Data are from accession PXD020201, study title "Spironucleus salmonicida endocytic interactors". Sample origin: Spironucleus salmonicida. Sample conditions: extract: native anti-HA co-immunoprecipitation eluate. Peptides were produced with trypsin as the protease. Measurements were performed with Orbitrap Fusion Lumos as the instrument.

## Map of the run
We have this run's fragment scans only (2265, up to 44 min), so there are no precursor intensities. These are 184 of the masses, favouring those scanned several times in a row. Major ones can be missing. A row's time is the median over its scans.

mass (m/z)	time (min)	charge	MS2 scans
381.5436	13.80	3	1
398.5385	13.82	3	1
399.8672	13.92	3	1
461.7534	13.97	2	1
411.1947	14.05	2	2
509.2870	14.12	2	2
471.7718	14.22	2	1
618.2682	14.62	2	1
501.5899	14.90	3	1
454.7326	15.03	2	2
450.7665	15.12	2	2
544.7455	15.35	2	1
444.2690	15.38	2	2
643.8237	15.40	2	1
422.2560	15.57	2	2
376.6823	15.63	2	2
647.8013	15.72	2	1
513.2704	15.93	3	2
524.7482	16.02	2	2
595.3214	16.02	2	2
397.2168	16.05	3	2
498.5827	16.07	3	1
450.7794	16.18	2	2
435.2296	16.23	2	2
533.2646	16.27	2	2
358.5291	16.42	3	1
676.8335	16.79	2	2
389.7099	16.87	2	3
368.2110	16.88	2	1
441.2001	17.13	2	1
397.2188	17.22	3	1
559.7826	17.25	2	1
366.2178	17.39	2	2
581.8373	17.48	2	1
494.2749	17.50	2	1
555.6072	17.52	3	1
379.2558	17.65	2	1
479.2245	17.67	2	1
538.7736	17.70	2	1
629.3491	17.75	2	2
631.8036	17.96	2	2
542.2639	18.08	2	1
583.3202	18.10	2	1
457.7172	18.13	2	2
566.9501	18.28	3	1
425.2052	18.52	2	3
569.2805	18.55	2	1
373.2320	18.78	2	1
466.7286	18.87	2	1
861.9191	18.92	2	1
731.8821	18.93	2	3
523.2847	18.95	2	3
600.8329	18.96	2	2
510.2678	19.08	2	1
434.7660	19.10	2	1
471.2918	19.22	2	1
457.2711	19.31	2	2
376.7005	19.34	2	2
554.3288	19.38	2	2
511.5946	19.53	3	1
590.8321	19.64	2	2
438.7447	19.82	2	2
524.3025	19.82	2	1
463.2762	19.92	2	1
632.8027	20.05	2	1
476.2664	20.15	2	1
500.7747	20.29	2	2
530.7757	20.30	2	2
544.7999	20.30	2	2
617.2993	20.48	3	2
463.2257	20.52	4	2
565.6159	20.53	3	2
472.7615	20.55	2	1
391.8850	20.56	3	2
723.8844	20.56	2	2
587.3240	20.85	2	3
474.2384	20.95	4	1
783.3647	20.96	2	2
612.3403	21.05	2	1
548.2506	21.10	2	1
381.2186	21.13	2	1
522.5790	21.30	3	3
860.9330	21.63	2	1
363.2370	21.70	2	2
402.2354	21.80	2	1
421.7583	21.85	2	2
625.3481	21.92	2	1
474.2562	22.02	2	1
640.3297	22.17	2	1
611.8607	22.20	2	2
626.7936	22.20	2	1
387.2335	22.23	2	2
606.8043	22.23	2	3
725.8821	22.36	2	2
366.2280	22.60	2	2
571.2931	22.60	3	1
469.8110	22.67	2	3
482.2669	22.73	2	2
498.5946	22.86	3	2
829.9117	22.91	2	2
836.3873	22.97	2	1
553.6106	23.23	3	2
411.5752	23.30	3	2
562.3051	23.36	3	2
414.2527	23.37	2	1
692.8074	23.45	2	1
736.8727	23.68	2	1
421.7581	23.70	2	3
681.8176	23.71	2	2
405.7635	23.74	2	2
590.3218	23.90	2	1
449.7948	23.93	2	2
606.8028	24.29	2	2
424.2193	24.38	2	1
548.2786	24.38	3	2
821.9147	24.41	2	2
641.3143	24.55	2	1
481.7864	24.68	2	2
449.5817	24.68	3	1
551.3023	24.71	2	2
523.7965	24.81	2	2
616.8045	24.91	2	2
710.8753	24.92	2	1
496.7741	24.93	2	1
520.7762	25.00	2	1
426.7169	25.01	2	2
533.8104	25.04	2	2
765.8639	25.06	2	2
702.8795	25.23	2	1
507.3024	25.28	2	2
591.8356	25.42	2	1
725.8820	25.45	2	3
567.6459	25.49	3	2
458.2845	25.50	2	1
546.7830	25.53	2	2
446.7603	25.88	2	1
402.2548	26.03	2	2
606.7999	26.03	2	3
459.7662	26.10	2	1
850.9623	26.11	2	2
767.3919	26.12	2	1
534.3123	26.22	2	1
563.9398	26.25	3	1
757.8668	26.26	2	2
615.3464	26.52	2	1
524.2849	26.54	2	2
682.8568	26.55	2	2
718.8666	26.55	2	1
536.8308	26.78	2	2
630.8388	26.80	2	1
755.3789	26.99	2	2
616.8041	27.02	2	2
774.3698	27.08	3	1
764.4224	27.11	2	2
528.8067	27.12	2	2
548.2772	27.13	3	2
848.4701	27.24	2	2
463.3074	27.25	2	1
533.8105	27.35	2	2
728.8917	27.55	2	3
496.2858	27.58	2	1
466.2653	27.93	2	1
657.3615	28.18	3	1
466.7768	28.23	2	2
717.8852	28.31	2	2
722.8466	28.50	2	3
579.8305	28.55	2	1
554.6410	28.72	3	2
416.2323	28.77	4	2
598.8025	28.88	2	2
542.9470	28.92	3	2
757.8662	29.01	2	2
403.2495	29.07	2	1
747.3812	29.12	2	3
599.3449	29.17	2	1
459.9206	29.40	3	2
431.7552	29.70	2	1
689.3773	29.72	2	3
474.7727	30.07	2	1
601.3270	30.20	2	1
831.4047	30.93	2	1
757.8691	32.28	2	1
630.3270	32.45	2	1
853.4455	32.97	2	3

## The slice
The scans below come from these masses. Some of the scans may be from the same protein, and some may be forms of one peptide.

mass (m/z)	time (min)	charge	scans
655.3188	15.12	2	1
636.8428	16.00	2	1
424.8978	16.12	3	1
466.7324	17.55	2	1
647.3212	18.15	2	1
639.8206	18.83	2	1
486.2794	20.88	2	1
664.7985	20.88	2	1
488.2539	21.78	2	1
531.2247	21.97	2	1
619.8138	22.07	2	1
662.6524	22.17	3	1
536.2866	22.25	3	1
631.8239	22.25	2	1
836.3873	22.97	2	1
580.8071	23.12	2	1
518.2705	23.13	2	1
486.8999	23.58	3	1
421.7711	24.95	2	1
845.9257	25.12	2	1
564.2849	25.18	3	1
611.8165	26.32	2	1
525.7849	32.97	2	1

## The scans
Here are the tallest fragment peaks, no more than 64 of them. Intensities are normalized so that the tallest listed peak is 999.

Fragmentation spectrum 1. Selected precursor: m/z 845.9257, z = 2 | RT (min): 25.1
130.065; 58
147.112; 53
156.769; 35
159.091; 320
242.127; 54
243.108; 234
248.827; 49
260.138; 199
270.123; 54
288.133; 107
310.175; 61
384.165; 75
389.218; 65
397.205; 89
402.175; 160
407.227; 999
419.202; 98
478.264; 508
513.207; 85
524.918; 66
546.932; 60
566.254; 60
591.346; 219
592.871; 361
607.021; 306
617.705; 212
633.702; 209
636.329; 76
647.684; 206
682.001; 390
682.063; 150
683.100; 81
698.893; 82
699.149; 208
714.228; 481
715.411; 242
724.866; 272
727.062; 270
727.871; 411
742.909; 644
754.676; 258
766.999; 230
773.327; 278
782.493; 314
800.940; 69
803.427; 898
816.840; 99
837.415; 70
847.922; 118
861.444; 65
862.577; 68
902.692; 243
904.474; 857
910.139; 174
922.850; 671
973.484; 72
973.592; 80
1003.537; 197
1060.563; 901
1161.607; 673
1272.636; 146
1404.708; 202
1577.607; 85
Matches:
* WTNQTGVTPDIAPYK (confidence 99%)
Protein: Dynein heavy chain (SS50377_18281, V6LE55)
Annotated peaks: 147.112: y1; 159.091: imm W; 243.108: internal-NQ; 260.138: a2; 270.123: b2-H2O; 288.133: b2; 310.175: y2; 384.165: b3-H2O; 389.218: y3-H2O; 397.205: internal-PDIA; 402.175: b3; 407.227: y3; 478.264: y4; 513.207: b4-NH3; 591.346: y5; 636.329: y12-H2O++; 803.427: y7; 837.415: prec-NH3++; 904.474: y8; 1003.537: y9; 1060.563: y10; 1161.607: y11; 1272.636: y12-NH3

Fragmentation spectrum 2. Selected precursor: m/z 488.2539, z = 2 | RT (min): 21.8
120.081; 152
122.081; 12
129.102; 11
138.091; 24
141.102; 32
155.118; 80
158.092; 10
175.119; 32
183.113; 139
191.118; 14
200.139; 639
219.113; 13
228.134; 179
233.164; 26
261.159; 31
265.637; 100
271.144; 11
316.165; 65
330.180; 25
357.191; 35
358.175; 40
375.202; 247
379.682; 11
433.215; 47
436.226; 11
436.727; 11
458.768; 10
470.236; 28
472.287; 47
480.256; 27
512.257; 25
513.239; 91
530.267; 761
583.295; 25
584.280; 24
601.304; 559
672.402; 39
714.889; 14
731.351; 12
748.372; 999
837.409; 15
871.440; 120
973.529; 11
Matches:
* NLFAPSNGR (confidence 99%)
Protein: Dynein heavy chain (SS50377_18281, V6LE55)
Annotated peaks: 120.081: imm F; 158.092: y1-NH3; 175.119: y1; 191.118: internal-FA-CO; 200.139: a2; 219.113: internal-FA; 228.134: b2; 233.164: internal-LF-CO; 261.159: internal-LF; 265.637: y5++; 316.165: internal-FAP; 357.191: b3-H2O; 358.175: b3-NH3; 375.202: b3; 433.215: y4; 512.257: y5-H2O; 513.239: y5-NH3; 530.267: y5; 583.295: y6-H2O; 584.280: y6-NH3; 601.304: y6; 731.351: y7-NH3; 748.372: y7

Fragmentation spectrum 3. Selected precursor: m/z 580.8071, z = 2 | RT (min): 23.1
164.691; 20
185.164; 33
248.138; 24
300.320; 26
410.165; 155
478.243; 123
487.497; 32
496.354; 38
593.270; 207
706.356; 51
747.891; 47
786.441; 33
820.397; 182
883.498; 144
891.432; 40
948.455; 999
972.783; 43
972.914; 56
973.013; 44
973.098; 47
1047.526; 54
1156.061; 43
Matches:
* LVGANIDTMAR (confidence 99%)
Protein: Dynein heavy chain (SS50377_18281, V6LE55)
Annotated peaks: 185.164: a2; 478.243: y4; 593.270: y5; 706.356: y6; 820.397: y7; 891.432: y8; 948.455: y9; 1047.526: y10

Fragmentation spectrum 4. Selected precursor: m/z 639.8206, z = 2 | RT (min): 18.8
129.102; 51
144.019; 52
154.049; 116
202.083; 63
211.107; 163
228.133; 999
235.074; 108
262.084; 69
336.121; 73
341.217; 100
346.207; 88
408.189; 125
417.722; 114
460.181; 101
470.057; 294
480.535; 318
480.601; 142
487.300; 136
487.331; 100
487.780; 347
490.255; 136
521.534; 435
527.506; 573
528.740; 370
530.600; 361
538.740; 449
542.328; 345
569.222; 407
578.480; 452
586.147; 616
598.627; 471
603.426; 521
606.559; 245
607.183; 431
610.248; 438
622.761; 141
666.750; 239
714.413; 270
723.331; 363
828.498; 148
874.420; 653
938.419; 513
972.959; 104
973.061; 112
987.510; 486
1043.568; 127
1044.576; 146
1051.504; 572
Matches:
* VQISQISDNM[Oxidation]K (confidence 99%)
Protein: Dynein heavy chain (SS50377_18281, V6LE55)
Annotated peaks: 129.102: y1-H2O; 211.107: b2-NH3; 228.133: b2; 341.217: b3; 408.189: y3; 610.248: y5; 723.331: y6; 874.420: y8-CH4SO; 938.419: y8; 987.510: y9-CH4SO; 1051.504: y9
Probable second peptide in the scan: SM[Oxidation]TDLTAPVAQK, charge 2, m/z 639.32; its peaks: 235.074: b2; 336.121: b3; 346.207: y3; 542.328: y5; 714.413: y7; 1043.568: y10

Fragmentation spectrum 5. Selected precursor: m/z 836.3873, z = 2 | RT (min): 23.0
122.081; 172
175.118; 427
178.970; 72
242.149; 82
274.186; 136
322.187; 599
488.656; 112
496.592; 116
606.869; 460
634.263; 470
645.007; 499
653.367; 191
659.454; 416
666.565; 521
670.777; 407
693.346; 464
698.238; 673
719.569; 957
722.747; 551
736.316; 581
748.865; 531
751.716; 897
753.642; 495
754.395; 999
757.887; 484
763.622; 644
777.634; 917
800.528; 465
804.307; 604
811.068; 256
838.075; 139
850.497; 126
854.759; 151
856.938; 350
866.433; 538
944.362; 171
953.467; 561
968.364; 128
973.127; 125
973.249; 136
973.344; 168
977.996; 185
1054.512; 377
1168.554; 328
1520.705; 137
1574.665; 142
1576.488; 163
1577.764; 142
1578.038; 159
Matches:
* LQDM[Oxidation]NTSGTLSADFR (confidence 99%)
Protein: Dynein heavy chain (SS50377_18281, V6LE55)
Annotated peaks: 175.118: y1; 242.149: b2; 322.187: y2; 866.433: y8; 953.467: y9; 1054.512: y10; 1168.554: y11

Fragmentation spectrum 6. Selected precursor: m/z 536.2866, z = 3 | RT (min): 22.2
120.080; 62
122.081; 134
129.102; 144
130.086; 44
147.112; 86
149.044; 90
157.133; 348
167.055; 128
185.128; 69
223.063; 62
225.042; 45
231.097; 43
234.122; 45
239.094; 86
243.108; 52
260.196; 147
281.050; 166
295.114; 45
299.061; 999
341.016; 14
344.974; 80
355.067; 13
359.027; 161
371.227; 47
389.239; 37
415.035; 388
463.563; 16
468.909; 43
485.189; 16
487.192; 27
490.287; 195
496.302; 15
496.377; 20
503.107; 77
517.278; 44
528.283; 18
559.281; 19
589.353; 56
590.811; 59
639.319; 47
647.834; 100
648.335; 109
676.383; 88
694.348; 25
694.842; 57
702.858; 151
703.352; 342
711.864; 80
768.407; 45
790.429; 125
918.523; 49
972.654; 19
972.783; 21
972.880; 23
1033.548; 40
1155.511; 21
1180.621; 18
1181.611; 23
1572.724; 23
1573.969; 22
Matches:
* ALQNFDKNSVTELK (confidence 99%)
Protein: Dynein heavy chain (SS50377_18281, V6LE55)
Annotated peaks: 120.080: imm F; 129.102: y1-H2O; 130.086: y1-NH3; 147.112: y1; 157.133: a2; 185.128: b2; 231.097: internal-TE; 243.108: internal-QN; 260.196: y2; 371.227: y3-H2O; 389.239: y3; 490.287: y4; 517.278: y9++; 559.281: b10++; 589.353: y5; 590.811: y10++; 639.319: y11-NH3++; 647.834: y11++; 648.335: y11++ 13C; 676.383: y6; 702.858: y12-H2O++; 703.352: y12-NH3++; 711.864: y12++; 768.407: y13++; 790.429: y7; 918.523: y8; 1033.548: y9; 1180.621: y10

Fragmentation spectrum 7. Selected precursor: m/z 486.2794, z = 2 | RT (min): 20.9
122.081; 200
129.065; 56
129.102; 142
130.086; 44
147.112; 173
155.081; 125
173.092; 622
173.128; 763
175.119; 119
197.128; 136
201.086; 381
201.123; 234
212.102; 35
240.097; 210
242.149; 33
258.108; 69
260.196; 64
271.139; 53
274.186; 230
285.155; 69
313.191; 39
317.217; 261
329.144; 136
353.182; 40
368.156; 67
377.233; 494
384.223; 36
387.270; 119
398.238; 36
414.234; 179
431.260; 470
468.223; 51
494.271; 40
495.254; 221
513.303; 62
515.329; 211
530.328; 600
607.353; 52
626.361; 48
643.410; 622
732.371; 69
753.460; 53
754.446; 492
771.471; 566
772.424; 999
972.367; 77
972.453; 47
Matches:
* AEQLVNGLK (confidence 99%)
Protein: Dynein heavy chain (SS50377_18281, V6LE55)
Annotated peaks: 129.102: y1-H2O; 130.086: y1-NH3; 147.112: y1; 173.092: a2; 201.086: b2; 240.097: internal-EQ-H2O; 242.149: internal-QL; 258.108: internal-EQ; 260.196: y2; 271.139: internal-VNG; 285.155: internal-NGL; 317.217: y3; 329.144: b3; 384.223: internal-LVNG; 414.234: y4-NH3; 431.260: y4; 513.303: y5-NH3; 530.328: y5; 643.410: y6; 754.446: y7-NH3; 771.471: y7

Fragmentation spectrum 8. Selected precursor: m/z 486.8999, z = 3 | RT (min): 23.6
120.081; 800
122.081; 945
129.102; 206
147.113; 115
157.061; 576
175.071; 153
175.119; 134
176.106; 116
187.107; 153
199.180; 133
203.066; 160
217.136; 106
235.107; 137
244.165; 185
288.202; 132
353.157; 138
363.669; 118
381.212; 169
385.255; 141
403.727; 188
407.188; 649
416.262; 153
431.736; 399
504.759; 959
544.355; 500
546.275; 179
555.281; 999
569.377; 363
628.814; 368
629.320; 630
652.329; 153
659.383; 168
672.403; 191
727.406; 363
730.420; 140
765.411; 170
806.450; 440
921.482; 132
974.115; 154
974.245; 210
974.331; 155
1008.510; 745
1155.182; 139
Matches:
* SDFTSDFDKQIR (confidence 99%)
Protein: Dynein heavy chain (SS50377_18281, V6LE55)
Annotated peaks: 120.081: imm F; 175.071: a2; 175.119: y1; 203.066: b2; 288.202: y2; 403.727: y6++; 416.262: y3; 504.759: y8++; 544.355: y4; 546.275: y9-H2O++; 555.281: y9++; 628.814: y10++; 659.383: y5; 806.450: y6; 921.482: y7; 1008.510: y8

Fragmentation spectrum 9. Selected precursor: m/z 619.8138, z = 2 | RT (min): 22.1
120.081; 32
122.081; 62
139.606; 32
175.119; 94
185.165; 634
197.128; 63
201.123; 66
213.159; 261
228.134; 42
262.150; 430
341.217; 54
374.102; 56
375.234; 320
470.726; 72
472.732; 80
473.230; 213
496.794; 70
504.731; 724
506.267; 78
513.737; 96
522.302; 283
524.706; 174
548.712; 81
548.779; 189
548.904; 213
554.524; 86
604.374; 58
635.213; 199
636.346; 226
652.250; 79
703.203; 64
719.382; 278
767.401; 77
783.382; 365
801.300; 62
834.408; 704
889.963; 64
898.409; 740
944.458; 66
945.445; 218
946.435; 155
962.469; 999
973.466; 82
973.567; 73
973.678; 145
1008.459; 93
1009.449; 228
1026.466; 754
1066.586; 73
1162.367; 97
Matches:
* LVQDM[Oxidation]NFISR (confidence 99%)
Protein: Dynein heavy chain (SS50377_18281, V6LE55)
Annotated peaks: 120.081: imm F; 175.119: y1; 185.165: a2; 201.123: internal-IS; 213.159: b2; 228.134: internal-VQ; 262.150: y2; 341.217: b3; 375.234: y3; 504.731: y8-H2O++; 513.737: y8++; 522.302: y4; 636.346: y5; 719.382: y6-CH4SO; 783.382: y6; 834.408: y7-CH4SO; 898.409: y7; 962.469: y8-CH4SO; 1008.459: y8-H2O; 1009.449: y8-NH3; 1026.466: y8

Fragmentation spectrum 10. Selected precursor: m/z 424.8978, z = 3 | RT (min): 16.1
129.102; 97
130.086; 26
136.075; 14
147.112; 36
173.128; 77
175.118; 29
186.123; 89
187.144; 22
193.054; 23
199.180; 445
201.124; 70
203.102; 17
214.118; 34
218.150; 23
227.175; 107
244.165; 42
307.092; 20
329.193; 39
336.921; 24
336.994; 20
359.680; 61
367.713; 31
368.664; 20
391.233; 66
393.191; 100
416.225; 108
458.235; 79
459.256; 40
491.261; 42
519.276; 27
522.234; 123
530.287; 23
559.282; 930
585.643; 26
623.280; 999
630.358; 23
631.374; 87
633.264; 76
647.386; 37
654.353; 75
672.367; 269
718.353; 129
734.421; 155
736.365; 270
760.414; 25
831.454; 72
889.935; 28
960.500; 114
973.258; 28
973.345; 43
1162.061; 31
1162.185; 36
Matches:
* VNVEAEGKEVAK (confidence 90%)
Protein: Dynein heavy chain (SS50377_18281, V6LE55)
Annotated peaks: 129.102: y1-H2O; 130.086: y1-NH3; 147.112: y1; 186.123: a2; 201.124: y2-NH3; 214.118: b2; 218.150: y2; 416.225: y8++; 530.287: y10++; 631.374: y6; 760.414: y7; 831.454: y8; 960.500: y9

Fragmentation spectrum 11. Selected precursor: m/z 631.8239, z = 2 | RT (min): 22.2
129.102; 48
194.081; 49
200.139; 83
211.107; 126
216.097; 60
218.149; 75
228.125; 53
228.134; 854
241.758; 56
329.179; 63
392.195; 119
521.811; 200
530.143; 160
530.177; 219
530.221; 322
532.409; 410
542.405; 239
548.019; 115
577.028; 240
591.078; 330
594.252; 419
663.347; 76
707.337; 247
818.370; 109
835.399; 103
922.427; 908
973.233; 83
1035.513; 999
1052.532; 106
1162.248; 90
Relative to scan 4, the neutral mass is about 15.99 Da lighter. Shared peaks include scan 4's b2. Shifted by that mass: scan 4's y3 to 392.195, y5 to 594.252, y6 to 707.337, y8 to 922.427, y9 to 1035.513.
Matches:
* VQISQISDNMK (confidence 99%)
Protein: Dynein heavy chain (SS50377_18281, V6LE55)
Annotated peaks: 129.102: y1-H2O; 200.139: a2; 211.107: b2-NH3; 216.097: internal-SQ; 228.134: b2; 329.179: internal-QIS; 392.195: y3; 594.252: y5; 707.337: y6; 818.370: y7-NH3; 835.399: y7; 922.427: y8; 1035.513: y9

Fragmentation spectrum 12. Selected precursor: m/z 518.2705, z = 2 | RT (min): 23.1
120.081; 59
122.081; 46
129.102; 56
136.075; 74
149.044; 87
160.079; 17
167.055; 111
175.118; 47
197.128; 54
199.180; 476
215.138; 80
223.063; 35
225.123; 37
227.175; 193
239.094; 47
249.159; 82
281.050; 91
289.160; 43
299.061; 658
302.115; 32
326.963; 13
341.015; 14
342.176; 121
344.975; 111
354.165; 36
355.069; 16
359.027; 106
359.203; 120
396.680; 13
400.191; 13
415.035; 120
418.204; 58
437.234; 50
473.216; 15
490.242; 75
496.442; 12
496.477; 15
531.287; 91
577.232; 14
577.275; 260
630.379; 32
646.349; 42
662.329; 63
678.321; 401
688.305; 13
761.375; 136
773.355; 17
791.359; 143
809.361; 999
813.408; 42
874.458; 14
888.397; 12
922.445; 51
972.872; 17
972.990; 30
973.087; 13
Matches:
* LIMTSMPSR (confidence 99%)
Protein: Dynein heavy chain (SS50377_18281, V6LE55)
Annotated peaks: 175.118: y1; 199.180: a2; 227.175: b2; 342.176: y3-NH3; 359.203: y3; 473.216: y4-NH3; 490.242: y4; 577.275: y5; 678.321: y6; 809.361: y7; 922.445: y8

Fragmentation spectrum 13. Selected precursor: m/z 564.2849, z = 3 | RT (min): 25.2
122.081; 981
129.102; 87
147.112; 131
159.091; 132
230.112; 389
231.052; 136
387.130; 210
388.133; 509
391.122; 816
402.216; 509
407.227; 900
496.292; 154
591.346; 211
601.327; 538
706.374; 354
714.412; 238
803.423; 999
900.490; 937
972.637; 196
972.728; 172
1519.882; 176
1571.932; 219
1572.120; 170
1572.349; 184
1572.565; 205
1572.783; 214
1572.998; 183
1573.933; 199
The same neutral mass as scan 1, at another charge and at about the same time. The peaks in common include scan 1's y1, y3, y5 and y7.
Matches:
* WTNQTGVTPDIAPYK (confidence 90%)
Protein: Dynein heavy chain (SS50377_18281, V6LE55)
Annotated peaks: 129.102: y1-H2O; 147.112: y1; 159.091: imm W; 402.216: y7++; 407.227: y3; 591.346: y5; 706.374: y6; 803.423: y7

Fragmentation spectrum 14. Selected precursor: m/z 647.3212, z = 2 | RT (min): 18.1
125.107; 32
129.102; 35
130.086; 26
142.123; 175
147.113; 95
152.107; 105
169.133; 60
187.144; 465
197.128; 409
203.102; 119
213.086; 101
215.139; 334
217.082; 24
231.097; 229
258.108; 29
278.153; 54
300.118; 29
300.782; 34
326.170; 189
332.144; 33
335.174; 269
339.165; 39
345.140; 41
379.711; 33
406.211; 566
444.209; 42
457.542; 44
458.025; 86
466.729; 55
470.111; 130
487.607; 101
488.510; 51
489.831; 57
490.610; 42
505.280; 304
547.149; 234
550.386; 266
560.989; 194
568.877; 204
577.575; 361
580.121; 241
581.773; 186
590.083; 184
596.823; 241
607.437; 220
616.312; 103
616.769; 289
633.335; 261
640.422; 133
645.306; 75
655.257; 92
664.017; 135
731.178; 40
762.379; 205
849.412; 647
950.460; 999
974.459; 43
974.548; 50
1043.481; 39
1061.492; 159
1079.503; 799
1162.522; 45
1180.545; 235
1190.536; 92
Matches:
* LTETSEQVAGMK (confidence 99%)
Protein: Dynein heavy chain (SS50377_18281, V6LE55)
Annotated peaks: 129.102: y1-H2O; 130.086: y1-NH3; 147.113: y1; 187.144: a2; 197.128: b2-H2O; 203.102: internal-TE-CO; 213.086: internal-TE-H2O; 215.139: b2; 217.082: internal-SE; 231.097: internal-TE; 258.108: internal-EQ; 278.153: y2; 326.170: b3-H2O; 332.144: internal-TET; 335.174: y3; 345.140: internal-SEQ; 406.211: y4; 444.209: internal-SEQV; 466.729: y9-H2O++; 505.280: y5; 581.773: y11-H2O++; 616.312: y6-NH3; 633.335: y6; 762.379: y7; 849.412: y8; 950.460: y9; 1061.492: y10-H2O; 1079.503: y10; 1180.545: y11

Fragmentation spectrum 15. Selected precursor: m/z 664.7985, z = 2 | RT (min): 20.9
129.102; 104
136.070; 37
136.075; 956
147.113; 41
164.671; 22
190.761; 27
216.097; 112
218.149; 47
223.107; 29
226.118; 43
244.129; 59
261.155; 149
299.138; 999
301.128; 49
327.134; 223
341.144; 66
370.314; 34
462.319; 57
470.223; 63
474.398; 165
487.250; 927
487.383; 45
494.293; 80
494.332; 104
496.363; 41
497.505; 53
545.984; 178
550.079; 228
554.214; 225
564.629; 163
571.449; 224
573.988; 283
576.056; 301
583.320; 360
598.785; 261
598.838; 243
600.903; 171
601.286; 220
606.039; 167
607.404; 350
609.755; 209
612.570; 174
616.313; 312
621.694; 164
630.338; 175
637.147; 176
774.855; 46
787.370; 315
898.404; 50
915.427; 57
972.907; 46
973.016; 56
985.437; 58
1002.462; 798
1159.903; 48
Matches:
* YYSQWNPENK (confidence 99%)
Protein: Dynein heavy chain (SS50377_18281, V6LE55)
Annotated peaks: 129.102: y1-H2O; 136.075: imm Y; 147.113: y1; 216.097: internal-SQ; 244.129: y2-NH3; 261.155: y2; 299.138: a2; 301.128: internal-WN; 327.134: b2; 341.144: internal-NPE; 470.223: y4-NH3; 487.250: y4; 787.370: y6; 898.404: y7-NH3; 915.427: y7; 985.437: y8-NH3; 1002.462: y8

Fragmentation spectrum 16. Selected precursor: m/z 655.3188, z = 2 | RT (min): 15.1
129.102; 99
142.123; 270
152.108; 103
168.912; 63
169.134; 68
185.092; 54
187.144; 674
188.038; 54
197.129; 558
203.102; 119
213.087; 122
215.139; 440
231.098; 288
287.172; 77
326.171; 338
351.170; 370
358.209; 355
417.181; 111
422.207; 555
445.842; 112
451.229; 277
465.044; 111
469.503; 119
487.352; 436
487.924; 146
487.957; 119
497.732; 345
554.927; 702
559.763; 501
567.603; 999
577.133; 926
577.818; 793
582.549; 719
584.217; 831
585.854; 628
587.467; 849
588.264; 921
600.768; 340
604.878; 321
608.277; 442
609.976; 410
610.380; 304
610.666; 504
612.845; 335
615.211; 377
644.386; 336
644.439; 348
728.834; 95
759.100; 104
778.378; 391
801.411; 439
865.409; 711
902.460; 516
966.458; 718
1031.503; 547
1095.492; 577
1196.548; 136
Compared with scan 14, the neutral mass is about 16.00 Da heavier. Shared peaks include scan 14's b2. Moved by the same mass: that scan's y3 to 351.170, y4 to 422.207, y7 to 778.378, y8 to 865.409, y9 to 966.458.
Matches:
* LTETSEQVAGM[Oxidation]K (confidence 99%)
Protein: Dynein heavy chain (SS50377_18281, V6LE55)
Annotated peaks: 129.102: y1-H2O; 187.144: a2; 197.129: b2-H2O; 215.139: b2; 287.172: y3-CH4SO; 326.171: b3-H2O; 351.170: y3; 358.209: y4-CH4SO; 422.207: y4; 778.378: y7; 801.411: y8-CH4SO; 865.409: y8; 902.460: y9-CH4SO; 966.458: y9; 1031.503: y10-CH4SO; 1095.492: y10; 1196.548: y11

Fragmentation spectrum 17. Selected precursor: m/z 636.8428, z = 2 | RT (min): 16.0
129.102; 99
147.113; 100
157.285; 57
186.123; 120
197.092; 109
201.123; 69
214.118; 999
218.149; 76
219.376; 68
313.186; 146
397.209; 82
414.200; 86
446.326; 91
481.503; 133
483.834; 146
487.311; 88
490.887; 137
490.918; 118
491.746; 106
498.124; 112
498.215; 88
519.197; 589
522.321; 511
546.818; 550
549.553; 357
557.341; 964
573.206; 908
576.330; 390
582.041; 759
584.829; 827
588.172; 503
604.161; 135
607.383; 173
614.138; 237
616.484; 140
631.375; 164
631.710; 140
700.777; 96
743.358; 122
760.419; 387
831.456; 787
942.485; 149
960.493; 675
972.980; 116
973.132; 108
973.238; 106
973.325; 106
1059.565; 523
Same neutral mass as scan 10, in a different charge state and at about the same time. The peaks in common include scan 10's b2, y1, y2, y6, y7, y8 and y9.
Matches:
* VNVEAEGKEVAK (confidence 99%)
Protein: Dynein heavy chain (SS50377_18281, V6LE55)
Annotated peaks: 129.102: y1-H2O; 147.113: y1; 186.123: a2; 197.092: b2-NH3; 201.123: y2-NH3; 214.118: b2; 218.149: y2; 313.186: b3; 414.200: internal-NVEA; 631.375: y6; 760.419: y7; 831.456: y8; 942.485: y9-H2O; 960.493: y9; 1059.565: y10

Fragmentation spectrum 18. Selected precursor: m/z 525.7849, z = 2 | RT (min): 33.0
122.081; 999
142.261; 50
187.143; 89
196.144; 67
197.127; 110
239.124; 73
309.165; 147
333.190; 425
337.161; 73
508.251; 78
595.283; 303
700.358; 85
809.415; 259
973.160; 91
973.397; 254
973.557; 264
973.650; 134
Matches:
* QLTIFDWK (confidence 90%)
Protein: Dynein heavy chain (SS50377_18281, V6LE55)
Annotated peaks: 333.190: y2; 595.283: y4; 700.358: b6-H2O; 809.415: y6

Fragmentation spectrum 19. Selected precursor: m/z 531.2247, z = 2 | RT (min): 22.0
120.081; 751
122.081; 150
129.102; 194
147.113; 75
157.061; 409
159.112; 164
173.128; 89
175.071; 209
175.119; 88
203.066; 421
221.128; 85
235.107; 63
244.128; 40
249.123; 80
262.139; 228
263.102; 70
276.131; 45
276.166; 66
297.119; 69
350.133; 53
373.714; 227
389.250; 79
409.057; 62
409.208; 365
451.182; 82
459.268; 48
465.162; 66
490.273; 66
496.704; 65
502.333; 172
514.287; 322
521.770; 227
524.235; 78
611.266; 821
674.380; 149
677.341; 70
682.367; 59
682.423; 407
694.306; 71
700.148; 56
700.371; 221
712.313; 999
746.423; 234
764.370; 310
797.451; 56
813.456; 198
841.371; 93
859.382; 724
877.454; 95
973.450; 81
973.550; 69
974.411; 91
Compared with scan 8, the neutral mass is about 397.24 Da lighter. Shared peaks include scan 8's b2. Moved by the same mass: that scan's y4 to 147.113 (y1 here), y5 to 262.139 (y2 here), y6 to 409.208 (y3 here), y7 to 524.235 (y4 here), y8 to 611.266 (y5 here).
Matches:
* SDFTSDFDK (confidence 99%)
Protein: Dynein heavy chain (SS50377_18281, V6LE55)
Annotated peaks: 120.081: imm F; 129.102: y1-H2O; 147.113: y1; 175.071: a2; 203.066: b2; 221.128: internal-FT-CO; 235.107: internal-DF-CO; 244.128: y2-H2O; 249.123: internal-FT; 262.139: y2; 263.102: internal-DF; 350.133: b3; 409.208: y3; 451.182: b4; 465.162: internal-SDFD; 524.235: y4; 611.266: y5; 694.306: y6-H2O; 712.313: y6; 841.371: y7-H2O; 859.382: y7; 974.411: y8

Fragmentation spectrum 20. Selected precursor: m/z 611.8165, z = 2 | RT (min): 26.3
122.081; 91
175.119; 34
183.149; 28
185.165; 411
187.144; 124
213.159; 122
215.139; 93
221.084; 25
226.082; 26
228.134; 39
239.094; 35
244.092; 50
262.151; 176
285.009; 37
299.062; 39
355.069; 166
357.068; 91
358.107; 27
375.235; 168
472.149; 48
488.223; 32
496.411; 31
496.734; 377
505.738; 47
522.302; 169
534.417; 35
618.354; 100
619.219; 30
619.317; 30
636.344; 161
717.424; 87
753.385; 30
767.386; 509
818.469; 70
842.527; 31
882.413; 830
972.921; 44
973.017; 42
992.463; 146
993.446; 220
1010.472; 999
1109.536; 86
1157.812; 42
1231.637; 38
Against scan 9, the neutral mass is about 15.99 Da lighter. Shared peaks include scan 9's b2, y1, y2, y3, y4 and y5. Shifted by that mass, divided by the ion's charge: scan 9's y6 to 767.386, y7 to 882.413, y8 to 1010.472, y8++ to 505.738.
Matches:
* LVQDMNFISR (confidence 99%)
Protein: Dynein heavy chain (SS50377_18281, V6LE55)
Annotated peaks: 175.119: y1; 185.165: a2; 213.159: b2; 228.134: internal-VQ; 244.092: internal-QD; 262.151: y2; 375.235: y3; 496.734: y8-H2O++; 505.738: y8++; 522.302: y4; 619.317: y5-NH3; 636.344: y5; 767.386: y6; 882.413: y7; 992.463: y8-H2O; 993.446: y8-NH3; 1010.472: y8; 1109.536: y9

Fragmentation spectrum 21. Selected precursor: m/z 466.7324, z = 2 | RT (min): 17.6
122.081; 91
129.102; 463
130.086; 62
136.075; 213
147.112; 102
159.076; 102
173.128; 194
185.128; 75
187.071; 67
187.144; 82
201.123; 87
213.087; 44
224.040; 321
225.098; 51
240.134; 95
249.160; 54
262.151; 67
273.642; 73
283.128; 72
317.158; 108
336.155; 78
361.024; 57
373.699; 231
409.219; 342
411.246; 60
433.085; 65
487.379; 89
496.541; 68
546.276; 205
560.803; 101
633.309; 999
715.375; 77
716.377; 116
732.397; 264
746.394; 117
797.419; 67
Matches:
* DAISHFSR (confidence 99%)
Protein: Dynein heavy chain (SS50377_18281, V6LE55)
Annotated peaks: 159.076: a2; 173.128: internal-IS-CO; 185.128: internal-AI; 187.071: b2; 201.123: internal-IS; 225.098: internal-SH; 262.151: y2; 273.642: y4++; 317.158: y5++; 336.155: b6++; 373.699: y6++; 409.219: y3; 546.276: y4; 633.309: y5; 746.394: y6

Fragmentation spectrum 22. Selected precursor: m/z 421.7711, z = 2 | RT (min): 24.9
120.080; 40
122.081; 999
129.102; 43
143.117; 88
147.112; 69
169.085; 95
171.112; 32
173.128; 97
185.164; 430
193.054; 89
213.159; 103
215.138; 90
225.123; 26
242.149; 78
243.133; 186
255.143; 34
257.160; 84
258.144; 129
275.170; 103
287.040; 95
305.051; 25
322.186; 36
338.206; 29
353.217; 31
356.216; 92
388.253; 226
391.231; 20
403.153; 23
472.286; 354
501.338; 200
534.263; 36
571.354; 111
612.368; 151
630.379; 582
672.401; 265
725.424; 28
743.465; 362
Matches:
* VLEILQK (confidence 50%)
* VIEILQK (confidence 50%)
Protein: Dynein heavy chain (SS50377_18281, V6LE55)
Annotated peaks under the best match: 129.102: y1-H2O; 147.112: y1; 185.164: a2; 213.159: b2; 215.138: internal-LE-CO; 225.123: internal-LE-H2O; 242.149: internal-LQ; 243.133: internal-LE; 257.160: y2-H2O; 258.144: y2-NH3; 275.170: y2; 338.206: internal-LEI-H2O; 356.216: internal-LEI; 388.253: y3; 501.338: y4; 612.368: y5-H2O; 630.379: y5; 743.465: y6

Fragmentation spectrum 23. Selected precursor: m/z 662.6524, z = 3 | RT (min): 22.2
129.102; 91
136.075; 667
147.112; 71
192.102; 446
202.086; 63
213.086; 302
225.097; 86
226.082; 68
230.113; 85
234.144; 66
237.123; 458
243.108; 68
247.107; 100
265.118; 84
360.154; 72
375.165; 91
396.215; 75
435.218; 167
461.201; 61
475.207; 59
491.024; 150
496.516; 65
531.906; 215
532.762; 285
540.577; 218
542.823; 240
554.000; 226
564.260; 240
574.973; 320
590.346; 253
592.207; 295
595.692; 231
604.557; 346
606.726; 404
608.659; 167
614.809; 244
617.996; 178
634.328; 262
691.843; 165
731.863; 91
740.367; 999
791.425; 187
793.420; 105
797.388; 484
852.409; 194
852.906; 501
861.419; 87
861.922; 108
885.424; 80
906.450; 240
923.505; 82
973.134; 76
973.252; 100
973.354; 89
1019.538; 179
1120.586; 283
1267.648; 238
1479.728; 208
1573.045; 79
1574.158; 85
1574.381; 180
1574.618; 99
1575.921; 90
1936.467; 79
Matches:
* YTQNPDFTIDKVENSSK (confidence 99%)
Protein: Dynein heavy chain (SS50377_18281, V6LE55)
Annotated peaks: 129.102: y1-H2O; 136.075: imm Y; 147.112: y1; 213.086: internal-PD; 230.113: internal-TQ; 234.144: y2; 237.123: a2; 243.108: internal-QN; 247.107: b2-H2O; 265.118: b2; 360.154: internal-PDF; 375.165: b3-H2O; 396.215: y7++; 435.218: y4; 461.201: internal-PDFT; 564.260: y5; 634.328: y11++; 691.843: y12++; 740.367: y13++; 791.425: y7; 797.388: y14++; 852.409: y15-H2O++; 852.906: y15-NH3++; 861.419: y15++; 861.922: y15++ 13C; 906.450: y8; 1019.538: y9; 1120.586: y10; 1267.648: y11; 1479.728: y13

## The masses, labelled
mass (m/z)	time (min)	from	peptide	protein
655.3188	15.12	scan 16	LTETSEQVAGM[Oxidation]K	Dynein heavy chain (V6LE55)
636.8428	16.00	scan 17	VNVEAEGKEVAK	Dynein heavy chain (V6LE55)
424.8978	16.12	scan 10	VNVEAEGKEVAK	Dynein heavy chain (V6LE55)
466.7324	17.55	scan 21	DAISHFSR	Dynein heavy chain (V6LE55)
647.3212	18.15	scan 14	LTETSEQVAGMK	Dynein heavy chain (V6LE55)
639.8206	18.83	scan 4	VQISQISDNM[Oxidation]K	Dynein heavy chain (V6LE55)
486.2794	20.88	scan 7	AEQLVNGLK	Dynein heavy chain (V6LE55)
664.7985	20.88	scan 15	YYSQWNPENK	Dynein heavy chain (V6LE55)
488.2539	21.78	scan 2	NLFAPSNGR	Dynein heavy chain (V6LE55)
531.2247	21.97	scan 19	SDFTSDFDK	Dynein heavy chain (V6LE55)
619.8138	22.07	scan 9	LVQDM[Oxidation]NFISR	Dynein heavy chain (V6LE55)
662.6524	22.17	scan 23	YTQNPDFTIDKVENSSK	Dynein heavy chain (V6LE55)
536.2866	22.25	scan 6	ALQNFDKNSVTELK	Dynein heavy chain (V6LE55)
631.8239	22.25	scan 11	VQISQISDNMK	Dynein heavy chain (V6LE55)
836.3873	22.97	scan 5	LQDM[Oxidation]NTSGTLSADFR	Dynein heavy chain (V6LE55)
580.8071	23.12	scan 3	LVGANIDTMAR	Dynein heavy chain (V6LE55)
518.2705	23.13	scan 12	LIMTSMPSR	Dynein heavy chain (V6LE55)
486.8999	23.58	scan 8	SDFTSDFDKQIR	Dynein heavy chain (V6LE55)
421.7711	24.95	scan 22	VLEILQK (I or L uncertain)	Dynein heavy chain (V6LE55)
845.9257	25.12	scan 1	WTNQTGVTPDIAPYK	Dynein heavy chain (V6LE55)
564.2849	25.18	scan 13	WTNQTGVTPDIAPYK	Dynein heavy chain (V6LE55)
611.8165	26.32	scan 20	LVQDMNFISR	Dynein heavy chain (V6LE55)
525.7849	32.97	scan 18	QLTIFDWK	Dynein heavy chain (V6LE55)

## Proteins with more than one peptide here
- Scans 1, 2, 3, 4, 5, 6, 7, 8, 9, 10, 11, 12, 13, 14, 15, 16, 17, 18, 19, 20, 21, 22 and 23: 18 peptides of Dynein heavy chain (SS50377_18281, V6LE55). These scans cover residues 2298-2309, 2346-2353, 2360-2369, 2506-2514, 2793-2807, 2861-2868, 3152-3163, 3199-3210, 3239-3252, 3285-3294, 3314-3330, 3418-3426, 3434-3444, 3561-3571, 3894-3900 and 4065-4088 of its 4646 residues.